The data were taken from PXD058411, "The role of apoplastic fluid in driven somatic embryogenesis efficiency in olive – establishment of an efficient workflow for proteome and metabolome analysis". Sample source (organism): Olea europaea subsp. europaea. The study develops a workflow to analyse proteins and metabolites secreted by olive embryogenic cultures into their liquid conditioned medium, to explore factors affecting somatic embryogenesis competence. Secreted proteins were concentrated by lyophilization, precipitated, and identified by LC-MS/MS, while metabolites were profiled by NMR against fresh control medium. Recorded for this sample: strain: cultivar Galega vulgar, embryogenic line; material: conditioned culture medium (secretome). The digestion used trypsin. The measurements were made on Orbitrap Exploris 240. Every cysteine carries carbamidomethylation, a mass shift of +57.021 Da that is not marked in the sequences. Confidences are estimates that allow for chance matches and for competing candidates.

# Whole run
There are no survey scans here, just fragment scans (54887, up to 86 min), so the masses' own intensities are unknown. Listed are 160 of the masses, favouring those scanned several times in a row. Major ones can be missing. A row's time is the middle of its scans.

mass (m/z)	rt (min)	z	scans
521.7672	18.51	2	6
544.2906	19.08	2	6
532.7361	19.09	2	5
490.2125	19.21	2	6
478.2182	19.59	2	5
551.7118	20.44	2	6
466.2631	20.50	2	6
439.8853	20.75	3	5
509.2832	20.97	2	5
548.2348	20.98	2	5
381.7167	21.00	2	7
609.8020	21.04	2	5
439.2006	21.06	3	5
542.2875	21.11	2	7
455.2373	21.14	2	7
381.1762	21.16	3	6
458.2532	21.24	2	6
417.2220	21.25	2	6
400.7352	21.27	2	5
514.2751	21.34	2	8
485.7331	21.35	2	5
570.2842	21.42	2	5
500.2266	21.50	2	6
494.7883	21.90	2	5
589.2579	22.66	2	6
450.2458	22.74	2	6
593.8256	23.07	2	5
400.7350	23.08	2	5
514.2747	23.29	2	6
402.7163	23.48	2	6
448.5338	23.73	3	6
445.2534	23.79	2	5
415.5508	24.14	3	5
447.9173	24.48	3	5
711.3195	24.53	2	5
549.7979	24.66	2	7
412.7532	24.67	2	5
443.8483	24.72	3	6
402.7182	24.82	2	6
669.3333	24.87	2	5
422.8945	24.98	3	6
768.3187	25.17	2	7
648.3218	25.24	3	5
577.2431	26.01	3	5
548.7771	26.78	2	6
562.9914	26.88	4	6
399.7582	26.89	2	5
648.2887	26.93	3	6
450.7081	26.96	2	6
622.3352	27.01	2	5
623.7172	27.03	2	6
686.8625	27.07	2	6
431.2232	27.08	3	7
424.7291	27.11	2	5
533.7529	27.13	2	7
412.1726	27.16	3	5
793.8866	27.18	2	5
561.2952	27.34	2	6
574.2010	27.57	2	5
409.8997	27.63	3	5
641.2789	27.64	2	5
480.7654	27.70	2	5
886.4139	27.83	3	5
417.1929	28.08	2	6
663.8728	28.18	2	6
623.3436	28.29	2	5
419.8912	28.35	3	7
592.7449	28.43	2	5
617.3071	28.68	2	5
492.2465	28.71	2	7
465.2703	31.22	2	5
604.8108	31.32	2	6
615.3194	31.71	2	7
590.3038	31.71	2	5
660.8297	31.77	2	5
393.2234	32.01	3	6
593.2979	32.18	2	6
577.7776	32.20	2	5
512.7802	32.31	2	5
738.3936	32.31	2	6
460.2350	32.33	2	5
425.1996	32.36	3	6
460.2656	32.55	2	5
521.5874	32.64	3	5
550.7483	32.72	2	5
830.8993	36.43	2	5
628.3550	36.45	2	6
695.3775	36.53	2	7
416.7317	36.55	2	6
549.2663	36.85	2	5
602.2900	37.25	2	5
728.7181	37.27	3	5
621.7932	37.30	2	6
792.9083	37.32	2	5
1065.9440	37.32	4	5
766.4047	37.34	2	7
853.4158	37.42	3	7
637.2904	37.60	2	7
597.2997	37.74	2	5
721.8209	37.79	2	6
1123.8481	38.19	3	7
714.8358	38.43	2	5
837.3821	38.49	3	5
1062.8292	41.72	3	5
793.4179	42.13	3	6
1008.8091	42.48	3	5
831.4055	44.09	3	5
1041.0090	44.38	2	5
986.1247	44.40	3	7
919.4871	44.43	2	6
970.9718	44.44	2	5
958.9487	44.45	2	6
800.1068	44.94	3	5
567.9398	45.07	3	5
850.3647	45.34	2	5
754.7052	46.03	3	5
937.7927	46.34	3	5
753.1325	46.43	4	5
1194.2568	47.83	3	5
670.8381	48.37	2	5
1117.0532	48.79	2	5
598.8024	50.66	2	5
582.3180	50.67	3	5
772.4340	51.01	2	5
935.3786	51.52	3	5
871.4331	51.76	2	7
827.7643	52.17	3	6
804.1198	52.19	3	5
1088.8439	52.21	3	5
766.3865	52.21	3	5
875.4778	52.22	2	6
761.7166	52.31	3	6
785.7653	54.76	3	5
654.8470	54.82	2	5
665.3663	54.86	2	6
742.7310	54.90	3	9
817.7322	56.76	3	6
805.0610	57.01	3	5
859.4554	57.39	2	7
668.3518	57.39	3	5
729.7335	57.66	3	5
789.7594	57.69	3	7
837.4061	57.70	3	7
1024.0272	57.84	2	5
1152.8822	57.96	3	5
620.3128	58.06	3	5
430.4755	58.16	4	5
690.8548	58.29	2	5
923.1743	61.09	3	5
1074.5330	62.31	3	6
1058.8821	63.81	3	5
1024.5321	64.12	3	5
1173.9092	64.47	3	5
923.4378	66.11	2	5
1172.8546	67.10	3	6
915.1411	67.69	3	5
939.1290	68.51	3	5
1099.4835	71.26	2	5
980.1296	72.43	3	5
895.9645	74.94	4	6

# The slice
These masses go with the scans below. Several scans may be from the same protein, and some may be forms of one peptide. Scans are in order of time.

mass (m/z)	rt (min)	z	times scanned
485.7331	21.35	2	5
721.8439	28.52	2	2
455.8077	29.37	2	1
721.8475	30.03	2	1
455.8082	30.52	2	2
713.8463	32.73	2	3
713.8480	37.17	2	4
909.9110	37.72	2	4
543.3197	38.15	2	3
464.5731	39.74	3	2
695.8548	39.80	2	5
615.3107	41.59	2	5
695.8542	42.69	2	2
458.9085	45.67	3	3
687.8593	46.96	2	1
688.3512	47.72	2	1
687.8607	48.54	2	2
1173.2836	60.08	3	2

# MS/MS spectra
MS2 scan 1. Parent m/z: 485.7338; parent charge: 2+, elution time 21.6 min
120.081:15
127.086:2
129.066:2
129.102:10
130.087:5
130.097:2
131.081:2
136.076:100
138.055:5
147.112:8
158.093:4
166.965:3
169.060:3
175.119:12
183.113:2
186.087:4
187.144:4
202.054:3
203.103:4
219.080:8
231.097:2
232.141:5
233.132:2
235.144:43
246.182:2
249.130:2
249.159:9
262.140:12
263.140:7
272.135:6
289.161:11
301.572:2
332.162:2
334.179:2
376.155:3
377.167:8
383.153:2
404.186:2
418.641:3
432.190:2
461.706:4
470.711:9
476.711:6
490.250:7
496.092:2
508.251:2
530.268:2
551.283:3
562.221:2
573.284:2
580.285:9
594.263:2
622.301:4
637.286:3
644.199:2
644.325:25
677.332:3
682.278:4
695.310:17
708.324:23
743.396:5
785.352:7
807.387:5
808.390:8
Top hit: YVAM[Oxidation]IDDK (99%)
Source protein: Alpha-amylase (OLEA9_A107888, A0A8S0PKP6)
Assignments:
147.112: y1+
262.140: y2+
377.167: y3+
490.250: y4+
637.286: y5+
708.324: y6+
807.387: y7+
263.140: b2+
334.179: b3+
129.102: y1-H2O+
130.087: y1-NH3+
573.284: y5-CH4SO+
644.325: y6-CH4SO+
743.396: y7-CH4SO+
235.144: a2+
219.080: internal AM[Oxidation]
332.162: internal AM[Oxidation]I
376.155: internal M[Oxidation]ID
136.076: immonium Y

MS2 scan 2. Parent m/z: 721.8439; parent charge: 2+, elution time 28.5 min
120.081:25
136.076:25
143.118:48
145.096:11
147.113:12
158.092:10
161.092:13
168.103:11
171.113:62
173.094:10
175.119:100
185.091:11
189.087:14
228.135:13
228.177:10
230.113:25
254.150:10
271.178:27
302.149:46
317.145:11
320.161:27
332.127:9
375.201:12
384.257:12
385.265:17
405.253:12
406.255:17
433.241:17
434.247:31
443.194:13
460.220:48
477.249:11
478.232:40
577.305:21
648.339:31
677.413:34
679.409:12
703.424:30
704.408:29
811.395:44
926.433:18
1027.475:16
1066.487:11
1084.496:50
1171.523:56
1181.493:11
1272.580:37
Top hit: VATSGTDYAVW[Oxidation]EK (75%); alternatively something else (25%)
Source protein: Alpha-amylase (OLEA9_A107888, A0A8S0PKP6), if the peptide is right
Assignments:
147.113: y1+
478.232: y3+
577.305: y4+
648.339: y5+
811.395: y6+
926.433: y7+
1027.475: y8+
1084.496: y9+
1171.523: y10+
1272.580: y11+
171.113: b2+
460.220: y3-H2O+
1066.487: y9-H2O+
254.150: b3-H2O+
143.118: a2+
145.096: internal AT-CO
161.092: internal TS-CO
173.094: internal AT
189.087: internal TS
302.149: internal VW[Oxidation]
317.145: internal ATSG
332.127: internal W[Oxidation]E
136.076: immonium Y

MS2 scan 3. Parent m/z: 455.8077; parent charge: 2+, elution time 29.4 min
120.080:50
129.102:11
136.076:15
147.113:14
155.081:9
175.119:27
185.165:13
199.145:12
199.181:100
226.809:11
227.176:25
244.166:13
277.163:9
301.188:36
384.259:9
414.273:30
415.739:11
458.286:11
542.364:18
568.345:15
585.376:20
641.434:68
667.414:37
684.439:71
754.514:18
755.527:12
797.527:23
Top hit: IIVK[Carbamyl]IGPK (90%)
Source protein: Alpha-amylase (OLEA9_A107888, A0A8S0PKP6)
Assignments:
147.113: y1+
244.166: y2+
301.188: y3+
414.273: y4+
585.376: y5+
684.439: y6+
797.527: y7+
227.176: b2+
129.102: y1-H2O+
568.345: y5-NH3+
667.414: y6-NH3+
199.181: a2+
155.081: internal GP
384.259: internal IVK[Carbamyl]

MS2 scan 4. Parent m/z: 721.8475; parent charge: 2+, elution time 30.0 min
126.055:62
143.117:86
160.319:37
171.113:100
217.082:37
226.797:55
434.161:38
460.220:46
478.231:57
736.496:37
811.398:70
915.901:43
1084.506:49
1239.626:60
Top hit: VATSGTDYAVW[Oxidation]EK (40%); alternatively something else (60%)
Source protein: Alpha-amylase (OLEA9_A107888, A0A8S0PKP6), if the peptide is right
Assignments:
478.231: y3+
811.398: y6+
1084.506: y9+
171.113: b2+
460.220: y3-H2O+
143.117: a2+
217.082: internal TD

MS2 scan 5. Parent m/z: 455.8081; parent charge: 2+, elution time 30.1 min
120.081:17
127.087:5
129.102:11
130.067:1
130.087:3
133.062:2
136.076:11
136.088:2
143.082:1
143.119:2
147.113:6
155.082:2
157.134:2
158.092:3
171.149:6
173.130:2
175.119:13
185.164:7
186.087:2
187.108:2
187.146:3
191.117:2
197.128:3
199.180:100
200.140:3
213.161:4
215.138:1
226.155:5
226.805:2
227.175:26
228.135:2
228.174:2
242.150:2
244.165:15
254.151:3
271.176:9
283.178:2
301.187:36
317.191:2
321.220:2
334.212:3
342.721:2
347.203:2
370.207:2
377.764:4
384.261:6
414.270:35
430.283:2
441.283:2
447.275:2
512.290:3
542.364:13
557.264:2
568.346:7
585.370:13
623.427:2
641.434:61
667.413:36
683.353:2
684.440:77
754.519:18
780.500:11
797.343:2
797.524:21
The same precursor as scan 3. The peaks in common include that scan's b2+, y1+, y2+, y3+, y4+, y5+, y6+ and y7+.
Top hit: IIVK[Carbamyl]IGPK (90%)
Source protein: Alpha-amylase (OLEA9_A107888, A0A8S0PKP6)
Assignments:
147.113: y1+
244.165: y2+
301.187: y3+
414.270: y4+
585.370: y5+
684.440: y6+
342.721: y6++
797.524: y7+
227.175: b2+
129.102: y1-H2O+
130.087: y1-NH3+
226.155: y2-H2O+
283.178: y3-H2O+
568.346: y5-NH3+
667.413: y6-NH3+
334.212: y6-NH3++
780.500: y7-NH3+
199.180: a2+
127.087: internal GP-CO
155.082: internal GP
185.164: internal IV-CO
213.161: internal IV
271.176: internal VK[Carbamyl]
384.261: internal IVK[Carbamyl]
441.283: internal VK[Carbamyl]IG

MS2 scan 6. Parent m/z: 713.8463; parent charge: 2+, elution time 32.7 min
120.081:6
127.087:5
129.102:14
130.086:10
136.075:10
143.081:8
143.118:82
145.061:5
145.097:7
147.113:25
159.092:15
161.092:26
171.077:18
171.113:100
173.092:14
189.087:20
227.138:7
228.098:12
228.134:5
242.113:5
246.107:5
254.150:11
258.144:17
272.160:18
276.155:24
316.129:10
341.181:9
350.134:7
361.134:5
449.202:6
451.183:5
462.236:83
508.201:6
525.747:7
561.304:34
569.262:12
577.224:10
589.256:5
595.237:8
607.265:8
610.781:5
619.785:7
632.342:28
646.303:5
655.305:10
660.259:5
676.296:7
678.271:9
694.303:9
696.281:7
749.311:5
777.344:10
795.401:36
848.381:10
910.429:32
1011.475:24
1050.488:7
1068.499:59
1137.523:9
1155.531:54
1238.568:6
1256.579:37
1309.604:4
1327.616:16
Top hit: VATSGTDYAVWEK (99%)
Source protein: Alpha-amylase (OLEA9_A107888, A0A8S0PKP6)
Assignments:
147.113: y1+
276.155: y2+
462.236: y3+
561.304: y4+
632.342: y5+
795.401: y6+
910.429: y7+
1011.475: y8+
1068.499: y9+
1155.531: y10+
1256.579: y11+
1327.616: y12+
171.113: b2+
272.160: b3+
129.102: y1-H2O+
130.086: y1-NH3+
258.144: y2-H2O+
1050.488: y9-H2O+
525.747: y9-H2O++
1137.523: y10-H2O+
569.262: y10-H2O++
1238.568: y11-H2O+
619.785: y11-H2O++
1309.604: y12-H2O+
655.305: y12-H2O++
254.150: b3-H2O+
341.181: b4-H2O+
777.344: b8-H2O+
848.381: b9-H2O+
143.118: a2+
145.061: internal SG
145.097: internal AT-CO
161.092: internal TS-CO
171.077: internal TS-H2O
173.092: internal AT
189.087: internal TS
228.098: internal TSG-H2O
246.107: internal TSG
316.129: internal WE
350.134: internal DYA
361.134: internal SGTD
449.202: internal DYAV
451.183: internal TDYA
136.075: immonium Y
159.092: immonium W

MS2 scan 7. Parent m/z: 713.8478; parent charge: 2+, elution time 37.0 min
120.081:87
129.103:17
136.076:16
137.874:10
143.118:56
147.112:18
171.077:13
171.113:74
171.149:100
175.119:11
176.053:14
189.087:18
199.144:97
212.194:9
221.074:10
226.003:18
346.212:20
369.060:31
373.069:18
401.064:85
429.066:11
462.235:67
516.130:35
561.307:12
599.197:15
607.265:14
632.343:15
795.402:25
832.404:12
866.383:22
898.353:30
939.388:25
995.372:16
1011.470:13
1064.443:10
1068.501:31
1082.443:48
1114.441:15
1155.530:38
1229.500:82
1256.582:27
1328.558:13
The same precursor as scan 6, but 4 min later. The peaks in common include scan 6's y3+, y4+, y5+, y6+, y8+, y9+, y10+ and y11+.
Top hit: VATSGTDYAVWEK (99%)
Source protein: Alpha-amylase (OLEA9_A107888, A0A8S0PKP6)
Assignments:
147.112: y1+
462.235: y3+
561.307: y4+
632.343: y5+
795.402: y6+
1011.470: y8+
1068.501: y9+
1155.530: y10+
1256.582: y11+
171.113: b2+
866.383: b9+
129.103: y1-H2O+
143.118: a2+
136.076: immonium Y

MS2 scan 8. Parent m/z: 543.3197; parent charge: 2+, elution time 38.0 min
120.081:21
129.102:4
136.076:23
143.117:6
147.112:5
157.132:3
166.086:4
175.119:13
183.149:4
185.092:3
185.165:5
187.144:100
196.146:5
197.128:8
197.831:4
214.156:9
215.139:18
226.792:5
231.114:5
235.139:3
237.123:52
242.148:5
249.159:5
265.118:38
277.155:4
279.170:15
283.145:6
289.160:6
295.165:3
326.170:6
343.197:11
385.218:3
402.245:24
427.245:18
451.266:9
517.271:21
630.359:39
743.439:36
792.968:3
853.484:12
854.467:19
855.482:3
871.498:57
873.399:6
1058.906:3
Top hit: TIQILDLNR (99%)
Source protein: Polygalacturonase inhibitor-like (OLEA9_A036088, A0A8S0PUF6)
Assignments:
175.119: y1+
289.160: y2+
402.245: y3+
517.271: y4+
630.359: y5+
743.439: y6+
871.498: y7+
215.139: b2+
343.197: b3+
385.218: y3-NH3+
853.484: y7-H2O+
854.467: y7-NH3+
427.245: y7-H2O++
197.128: b2-H2O+
326.170: b3-NH3+
187.144: a2+
214.156: internal IQ-CO
242.148: internal IQ

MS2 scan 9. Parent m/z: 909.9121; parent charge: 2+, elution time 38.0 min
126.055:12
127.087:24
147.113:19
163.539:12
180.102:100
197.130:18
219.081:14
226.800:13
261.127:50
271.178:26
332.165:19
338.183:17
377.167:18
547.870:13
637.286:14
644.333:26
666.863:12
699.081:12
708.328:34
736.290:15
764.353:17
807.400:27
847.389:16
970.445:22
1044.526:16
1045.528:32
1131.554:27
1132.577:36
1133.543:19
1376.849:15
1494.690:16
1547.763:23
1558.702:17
Compared with scan 1, this peptide measures about 848.36 Da heavier. The peaks in common include that scan's y1+, y3+, y5+, y6+ and y7+.
Top hit: IM[Oxidation]ASDSDLYVAM[Oxidation]IDDK (99%)
Source protein: Alpha-amylase (OLEA9_A107888, A0A8S0PKP6)
Assignments:
147.113: y1+
377.167: y3+
637.286: y5+
708.328: y6+
807.400: y7+
970.445: y8+
1558.702: y14+
261.127: b2+
332.165: b3+
736.290: b7+
1494.690: y14-CH4SO+
197.130: b2-CH4SO+

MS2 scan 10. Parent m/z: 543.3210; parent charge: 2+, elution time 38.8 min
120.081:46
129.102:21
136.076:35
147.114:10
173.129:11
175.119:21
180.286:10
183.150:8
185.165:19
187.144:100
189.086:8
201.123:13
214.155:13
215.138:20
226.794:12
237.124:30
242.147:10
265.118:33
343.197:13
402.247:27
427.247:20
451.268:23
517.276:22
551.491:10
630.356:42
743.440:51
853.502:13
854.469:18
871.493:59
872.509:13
The same precursor as scan 8. Recurring here: that scan's b2+, b3+, y1+, y3+, y4+, y5+, y6+ and y7+.
Top hit: TIQILDLNR (99%)
Source protein: Polygalacturonase inhibitor-like (OLEA9_A036088, A0A8S0PUF6)
Assignments:
175.119: y1+
402.247: y3+
517.276: y4+
630.356: y5+
743.440: y6+
871.493: y7+
215.138: b2+
343.197: b3+
854.469: y7-NH3+
427.247: y7-H2O++
187.144: a2+

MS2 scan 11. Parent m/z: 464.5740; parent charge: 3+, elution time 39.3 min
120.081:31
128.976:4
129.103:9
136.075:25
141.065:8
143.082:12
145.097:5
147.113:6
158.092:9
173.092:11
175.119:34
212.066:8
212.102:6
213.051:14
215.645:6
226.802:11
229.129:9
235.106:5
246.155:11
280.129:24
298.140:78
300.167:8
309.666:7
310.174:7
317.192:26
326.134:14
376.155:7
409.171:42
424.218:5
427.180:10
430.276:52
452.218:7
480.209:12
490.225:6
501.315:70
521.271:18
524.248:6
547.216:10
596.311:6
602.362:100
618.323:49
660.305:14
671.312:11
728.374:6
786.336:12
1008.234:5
Top hit: M[Oxidation]DLGNLIPPNYK as its M+1 isotope (99%)
Source protein: Alpha-amylase (OLEA9_A107888, A0A8S0PKP6)
Assignments:
147.113: y1+
310.174: y2+
424.218: y3+
521.271: y4+
618.323: y5+
309.666: y5++
376.155: b3+
547.216: b5+
660.305: b6+
129.103: y1-H2O+
136.075: immonium Y

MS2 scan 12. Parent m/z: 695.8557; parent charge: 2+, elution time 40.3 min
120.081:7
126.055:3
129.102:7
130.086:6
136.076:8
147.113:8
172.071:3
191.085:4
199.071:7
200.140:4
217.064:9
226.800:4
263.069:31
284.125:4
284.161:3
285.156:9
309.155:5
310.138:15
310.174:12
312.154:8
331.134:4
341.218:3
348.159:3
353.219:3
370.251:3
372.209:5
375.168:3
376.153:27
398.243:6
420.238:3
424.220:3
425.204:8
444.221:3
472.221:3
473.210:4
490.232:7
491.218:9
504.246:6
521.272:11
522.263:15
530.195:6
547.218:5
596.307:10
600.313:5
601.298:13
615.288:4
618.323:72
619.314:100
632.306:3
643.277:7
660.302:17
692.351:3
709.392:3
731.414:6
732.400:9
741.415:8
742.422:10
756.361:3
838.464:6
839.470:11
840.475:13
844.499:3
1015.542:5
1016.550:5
Top hit: M[Oxidation]DLGNLIPPNYK (99%)
Source protein: Alpha-amylase (OLEA9_A107888, A0A8S0PKP6)
Assignments:
147.113: y1+
310.174: y2+
424.220: y3+
521.272: y4+
618.323: y5+
731.414: y6+
844.499: y7+
263.069: b2+
376.153: b3+
547.218: b5+
660.302: b6+
129.102: y1-H2O+
130.086: y1-NH3+
504.246: y4-NH3+
601.298: y5-NH3+
199.071: b2-CH4SO+
312.154: b3-CH4SO+
530.195: b5-NH3+
596.307: b6-CH4SO+
643.277: b6-NH3+
709.392: b7-CH4SO+
756.361: b7-NH3+
348.159: a3+
632.306: a6+
172.071: internal GN
285.156: internal LGN
309.155: internal PPN
341.218: internal NLI
375.168: internal PNY
398.243: internal LGNL
472.221: internal PPNY
136.076: immonium Y

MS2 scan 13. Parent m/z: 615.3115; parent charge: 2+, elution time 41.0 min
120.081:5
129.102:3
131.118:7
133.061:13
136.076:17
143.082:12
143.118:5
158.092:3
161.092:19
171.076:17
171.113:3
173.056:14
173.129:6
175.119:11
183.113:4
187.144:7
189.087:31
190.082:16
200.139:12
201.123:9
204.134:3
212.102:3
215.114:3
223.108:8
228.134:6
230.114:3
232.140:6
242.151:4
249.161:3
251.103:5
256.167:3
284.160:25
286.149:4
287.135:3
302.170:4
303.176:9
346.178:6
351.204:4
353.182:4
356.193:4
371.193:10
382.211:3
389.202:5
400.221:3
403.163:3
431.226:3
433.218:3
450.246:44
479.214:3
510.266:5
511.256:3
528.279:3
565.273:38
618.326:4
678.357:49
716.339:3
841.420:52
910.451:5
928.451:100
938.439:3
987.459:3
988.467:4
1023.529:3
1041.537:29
Top hit: no confident match

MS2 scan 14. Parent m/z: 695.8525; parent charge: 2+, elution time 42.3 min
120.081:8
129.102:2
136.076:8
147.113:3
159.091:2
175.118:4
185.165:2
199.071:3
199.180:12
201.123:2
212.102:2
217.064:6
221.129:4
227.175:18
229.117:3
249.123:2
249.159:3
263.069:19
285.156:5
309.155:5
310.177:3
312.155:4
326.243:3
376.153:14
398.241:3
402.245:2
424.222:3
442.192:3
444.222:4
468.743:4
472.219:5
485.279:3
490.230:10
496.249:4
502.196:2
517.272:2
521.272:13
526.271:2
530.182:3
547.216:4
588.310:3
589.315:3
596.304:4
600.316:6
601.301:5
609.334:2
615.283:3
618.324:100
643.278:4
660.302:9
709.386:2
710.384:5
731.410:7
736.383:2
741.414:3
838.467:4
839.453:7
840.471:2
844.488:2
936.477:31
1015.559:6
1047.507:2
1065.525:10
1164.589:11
Same precursor as scan 12, but 2 min later. Shared peaks include that scan's b6+, y1+, y2+, y3+, y4+, y5+, y6+ and y7+.
Top hit: M[Oxidation]DLGNLIPPNYK (99%)
Source protein: Alpha-amylase (OLEA9_A107888, A0A8S0PKP6)
Assignments:
147.113: y1+
310.177: y2+
424.222: y3+
521.272: y4+
618.324: y5+
731.410: y6+
844.488: y7+
1015.559: y9+
263.069: b2+
376.153: b3+
547.216: b5+
660.302: b6+
129.102: y1-H2O+
601.301: y5-NH3+
199.071: b2-CH4SO+
312.155: b3-CH4SO+
596.304: b6-CH4SO+
643.278: b6-NH3+
709.386: b7-CH4SO+
199.180: internal LI-CO
201.123: internal DL-CO
212.102: internal PN
227.175: internal LI
229.117: internal DL
285.156: internal LGN
309.155: internal PPN
398.241: internal LGNL
472.219: internal PPNY
136.076: immonium Y

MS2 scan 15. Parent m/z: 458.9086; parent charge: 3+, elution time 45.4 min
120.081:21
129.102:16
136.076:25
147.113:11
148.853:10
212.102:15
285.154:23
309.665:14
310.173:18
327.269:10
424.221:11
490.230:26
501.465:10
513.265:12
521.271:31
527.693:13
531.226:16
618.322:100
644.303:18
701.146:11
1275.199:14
Relative to scan 14, the neutral mass is about 15.99 Da lighter. Recurring here: that scan's y1+, y2+, y3+, y4+ and y5+. Shifted by that mass: that scan's b5+ to 531.226, b6+ to 644.303.
Top hit: MDLGNLIPPNYK (99%)
Source protein: Alpha-amylase (OLEA9_A107888, A0A8S0PKP6)
Assignments:
147.113: y1+
310.173: y2+
424.221: y3+
521.271: y4+
618.322: y5+
309.665: y5++
531.226: b5+
644.303: b6+
129.102: y1-H2O+
212.102: internal PN
285.154: internal LGN
136.076: immonium Y

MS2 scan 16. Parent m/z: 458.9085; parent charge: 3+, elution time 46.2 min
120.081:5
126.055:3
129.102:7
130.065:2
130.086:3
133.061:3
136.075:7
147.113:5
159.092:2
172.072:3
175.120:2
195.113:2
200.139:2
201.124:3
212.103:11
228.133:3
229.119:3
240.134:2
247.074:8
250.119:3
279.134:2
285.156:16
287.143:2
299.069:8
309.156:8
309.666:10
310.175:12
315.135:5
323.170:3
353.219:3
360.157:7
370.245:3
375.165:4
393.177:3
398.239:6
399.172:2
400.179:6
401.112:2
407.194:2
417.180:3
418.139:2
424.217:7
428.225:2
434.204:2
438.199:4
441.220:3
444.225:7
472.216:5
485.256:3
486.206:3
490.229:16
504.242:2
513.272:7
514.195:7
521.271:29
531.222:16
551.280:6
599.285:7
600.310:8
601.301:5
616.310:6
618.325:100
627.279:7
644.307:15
The same precursor as scan 15. Recurring here: scan 15's b5+, b6+, y1+, y2+, y3+, y4+, y5+ and y5++.
Top hit: MDLGNLIPPNYK (99%)
Source protein: Alpha-amylase (OLEA9_A107888, A0A8S0PKP6)
Assignments:
147.113: y1+
310.175: y2+
424.217: y3+
521.271: y4+
618.325: y5+
309.666: y5++
247.074: b2+
360.157: b3+
417.180: b4+
531.222: b5+
644.307: b6+
129.102: y1-H2O+
130.086: y1-NH3+
407.194: y3-NH3+
504.242: y4-NH3+
601.301: y5-NH3+
399.172: b4-H2O+
514.195: b5-NH3+
627.279: b6-NH3+
616.310: a6+
172.072: internal GN
195.113: internal PP
200.139: internal NL-CO
201.124: internal DL-CO
212.103: internal PN
228.133: internal NL
229.119: internal DL
285.156: internal LGN
309.156: internal PPN
375.165: internal PNY
398.239: internal LGNL
400.179: internal DLGN
472.216: internal PPNY
136.075: immonium Y

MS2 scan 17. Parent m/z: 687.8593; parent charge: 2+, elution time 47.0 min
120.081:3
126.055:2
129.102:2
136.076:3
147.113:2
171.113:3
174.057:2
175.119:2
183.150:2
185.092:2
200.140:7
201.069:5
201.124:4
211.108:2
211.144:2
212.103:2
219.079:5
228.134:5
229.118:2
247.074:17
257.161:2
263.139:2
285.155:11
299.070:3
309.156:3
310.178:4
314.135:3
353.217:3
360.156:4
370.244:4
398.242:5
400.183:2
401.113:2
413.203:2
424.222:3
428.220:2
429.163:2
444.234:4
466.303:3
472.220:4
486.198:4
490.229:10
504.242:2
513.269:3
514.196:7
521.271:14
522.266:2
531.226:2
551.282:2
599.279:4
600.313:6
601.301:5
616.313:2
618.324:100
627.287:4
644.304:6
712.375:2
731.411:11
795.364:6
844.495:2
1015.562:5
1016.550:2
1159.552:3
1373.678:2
The same neutral mass as scan 15, at another charge, but 2 min later. Recurring here: that scan's b5+, b6+, y1+, y2+, y3+, y4+ and y5+.
Top hit: MDLGNLIPPNYK (99%)
Source protein: Alpha-amylase (OLEA9_A107888, A0A8S0PKP6)
Assignments:
147.113: y1+
310.178: y2+
424.222: y3+
521.271: y4+
618.324: y5+
731.411: y6+
844.495: y7+
1015.562: y9+
247.074: b2+
360.156: b3+
531.226: b5+
644.304: b6+
129.102: y1-H2O+
504.242: y4-NH3+
601.301: y5-NH3+
514.196: b5-NH3+
627.287: b6-NH3+
219.079: a2+
616.313: a6+
171.113: internal LG
183.150: internal IP-CO
200.140: internal NL-CO
201.124: internal DL-CO
211.144: internal IP
212.103: internal PN
228.134: internal NL
229.118: internal DL
285.155: internal LGN
309.156: internal PPN
398.242: internal LGNL
400.183: internal DLGN
472.220: internal PPNY
136.076: immonium Y

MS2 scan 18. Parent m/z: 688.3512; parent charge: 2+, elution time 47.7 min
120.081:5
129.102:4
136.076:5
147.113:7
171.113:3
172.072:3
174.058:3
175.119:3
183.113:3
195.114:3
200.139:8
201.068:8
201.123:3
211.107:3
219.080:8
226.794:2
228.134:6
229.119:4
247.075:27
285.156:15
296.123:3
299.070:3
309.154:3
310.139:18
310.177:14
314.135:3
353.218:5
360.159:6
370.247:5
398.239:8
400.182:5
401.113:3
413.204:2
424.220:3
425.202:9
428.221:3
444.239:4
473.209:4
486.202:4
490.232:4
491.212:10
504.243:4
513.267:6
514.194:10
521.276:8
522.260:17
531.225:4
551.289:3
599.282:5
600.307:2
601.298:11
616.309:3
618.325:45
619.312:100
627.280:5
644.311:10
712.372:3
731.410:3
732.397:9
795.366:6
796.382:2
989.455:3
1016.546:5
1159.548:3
Against scan 17, the neutral mass is about 0.98 Da heavier. Recurring here: scan 17's b2+, b3+, b5+, b6+, y1+ and y2+. Moved by the same mass: that scan's y3+ to 425.202, y4+ to 522.260, y5+ to 619.312, y6+ to 732.397, y9+ to 1016.546.
Top hit: MDLGNLIPPN[Deamidated]YK (90%)
Source protein: Alpha-amylase (OLEA9_A107888, A0A8S0PKP6)
Assignments:
147.113: y1+
310.177: y2+
425.202: y3+
522.260: y4+
619.312: y5+
732.397: y6+
1016.546: y9+
247.075: b2+
360.159: b3+
531.225: b5+
644.311: b6+
129.102: y1-H2O+
504.243: y4-H2O+
514.194: b5-NH3+
627.280: b6-NH3+
219.080: a2+
171.113: internal LG
172.072: internal GN
195.114: internal PP
200.139: internal NL-CO
201.123: internal DL-CO
228.134: internal NL
229.119: internal DL
285.156: internal LGN
310.139: internal PPN[Deamidated]
398.239: internal LGNL
400.182: internal DLGN
136.076: immonium Y

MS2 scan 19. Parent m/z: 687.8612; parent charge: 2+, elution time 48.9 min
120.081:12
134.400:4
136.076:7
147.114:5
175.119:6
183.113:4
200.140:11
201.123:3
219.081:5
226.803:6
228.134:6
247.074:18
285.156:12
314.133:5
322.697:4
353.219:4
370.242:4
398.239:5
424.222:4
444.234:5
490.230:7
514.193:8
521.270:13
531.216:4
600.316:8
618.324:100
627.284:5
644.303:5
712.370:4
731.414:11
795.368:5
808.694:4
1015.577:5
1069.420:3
Same precursor as scan 17, but 2 min later. The peaks in common include scan 17's b5+, b6+, y1+, y3+, y4+, y5+, y6+ and y9+.
Top hit: MDLGNLIPPNYK (99%)
Source protein: Alpha-amylase (OLEA9_A107888, A0A8S0PKP6)
Assignments:
147.114: y1+
424.222: y3+
521.270: y4+
618.324: y5+
731.414: y6+
1015.577: y9+
247.074: b2+
531.216: b5+
644.303: b6+
514.193: b5-NH3+
627.284: b6-NH3+
219.081: a2+
200.140: internal NL-CO
228.134: internal NL
285.156: internal LGN
398.239: internal LGNL
136.076: immonium Y

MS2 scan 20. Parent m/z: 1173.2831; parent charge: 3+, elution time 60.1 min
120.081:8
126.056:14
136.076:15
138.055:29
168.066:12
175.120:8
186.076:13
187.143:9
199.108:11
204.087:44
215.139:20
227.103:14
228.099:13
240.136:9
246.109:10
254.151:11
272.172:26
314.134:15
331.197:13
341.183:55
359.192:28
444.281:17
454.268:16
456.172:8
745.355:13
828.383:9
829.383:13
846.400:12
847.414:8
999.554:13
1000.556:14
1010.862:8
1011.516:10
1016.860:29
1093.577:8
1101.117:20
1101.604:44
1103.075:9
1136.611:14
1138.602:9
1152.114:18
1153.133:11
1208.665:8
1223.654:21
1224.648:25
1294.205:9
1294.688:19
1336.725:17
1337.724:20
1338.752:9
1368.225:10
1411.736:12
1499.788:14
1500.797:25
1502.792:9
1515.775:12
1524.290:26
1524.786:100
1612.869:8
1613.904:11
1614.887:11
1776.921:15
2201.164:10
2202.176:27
Top hit: LTGSIPESFGNLTPSLQYLYLSHNQLTGTIPR (90%)
Source protein: Polygalacturonase inhibitor-like (OLEA9_A036088, A0A8S0PUF6)
Assignments:
175.120: y1+
272.172: y2+
999.554: y9+
1136.611: y10+
1223.654: y11+
1336.725: y12+
1499.788: y13+
1612.869: y14+
2201.164: y19+
215.139: b2+
359.192: b4+
254.151: b3-H2O+
341.183: b4-H2O+
454.268: b5-H2O+
187.143: a2+
331.197: a4+
228.099: internal TGS-H2O
246.109: internal TGS
314.134: internal PES
120.081: immonium F
136.076: immonium Y
1000.556: y9+ iso1
1224.648: y11+ iso1
1337.724: y12+ iso1
1500.797: y13+ iso1

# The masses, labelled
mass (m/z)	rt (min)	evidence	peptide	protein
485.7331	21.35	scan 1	YVAM[Oxidation]IDDK	Alpha-amylase (A0A8S0PKP6)
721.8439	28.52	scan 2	VATSGTDYAVW[Oxidation]EK (uncertain)	Alpha-amylase (A0A8S0PKP6), if the peptide is right
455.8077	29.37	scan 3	IIVK[Carbamyl]IGPK	Alpha-amylase (A0A8S0PKP6)
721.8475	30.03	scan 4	VATSGTDYAVW[Oxidation]EK (only a guess)	Alpha-amylase (A0A8S0PKP6), if the peptide is right
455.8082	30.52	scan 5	IIVK[Carbamyl]IGPK	Alpha-amylase (A0A8S0PKP6)
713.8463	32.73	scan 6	VATSGTDYAVWEK	Alpha-amylase (A0A8S0PKP6)
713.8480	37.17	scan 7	VATSGTDYAVWEK	Alpha-amylase (A0A8S0PKP6)
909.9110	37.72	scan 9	IM[Oxidation]ASDSDLYVAM[Oxidation]IDDK	Alpha-amylase (A0A8S0PKP6)
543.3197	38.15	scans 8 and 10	TIQILDLNR	Polygalacturonase inhibitor-like (A0A8S0PUF6)
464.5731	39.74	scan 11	M[Oxidation]DLGNLIPPNYK as its M+1 isotope	Alpha-amylase (A0A8S0PKP6)
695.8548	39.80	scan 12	M[Oxidation]DLGNLIPPNYK	Alpha-amylase (A0A8S0PKP6)
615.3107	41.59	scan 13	unknown	-
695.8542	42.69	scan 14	M[Oxidation]DLGNLIPPNYK	Alpha-amylase (A0A8S0PKP6)
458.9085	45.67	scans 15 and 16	MDLGNLIPPNYK	Alpha-amylase (A0A8S0PKP6)
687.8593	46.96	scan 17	MDLGNLIPPNYK	Alpha-amylase (A0A8S0PKP6)
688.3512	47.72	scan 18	MDLGNLIPPN[Deamidated]YK	Alpha-amylase (A0A8S0PKP6)
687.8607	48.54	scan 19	MDLGNLIPPNYK	Alpha-amylase (A0A8S0PKP6)
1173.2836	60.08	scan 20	LTGSIPESFGNLTPSLQYLYLSHNQLTGTIPR	Polygalacturonase inhibitor-like (A0A8S0PUF6)

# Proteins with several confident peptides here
- Scans 1, 3, 5, 6, 7, 9, 11, 12, 14, 15, 16, 17, 18 and 19: 5 peptides of Alpha-amylase (OLEA9_A107888, A0A8S0PKP6). These scans cover residues 376-424 of its 426 residues. Scans 2 and 4 may belong here too.
- Scans 8, 10 and 20: 2 peptides of Polygalacturonase inhibitor-like (OLEA9_A036088, A0A8S0PUF6). These scans cover residues 180-211 and 241-249 of its 504 residues.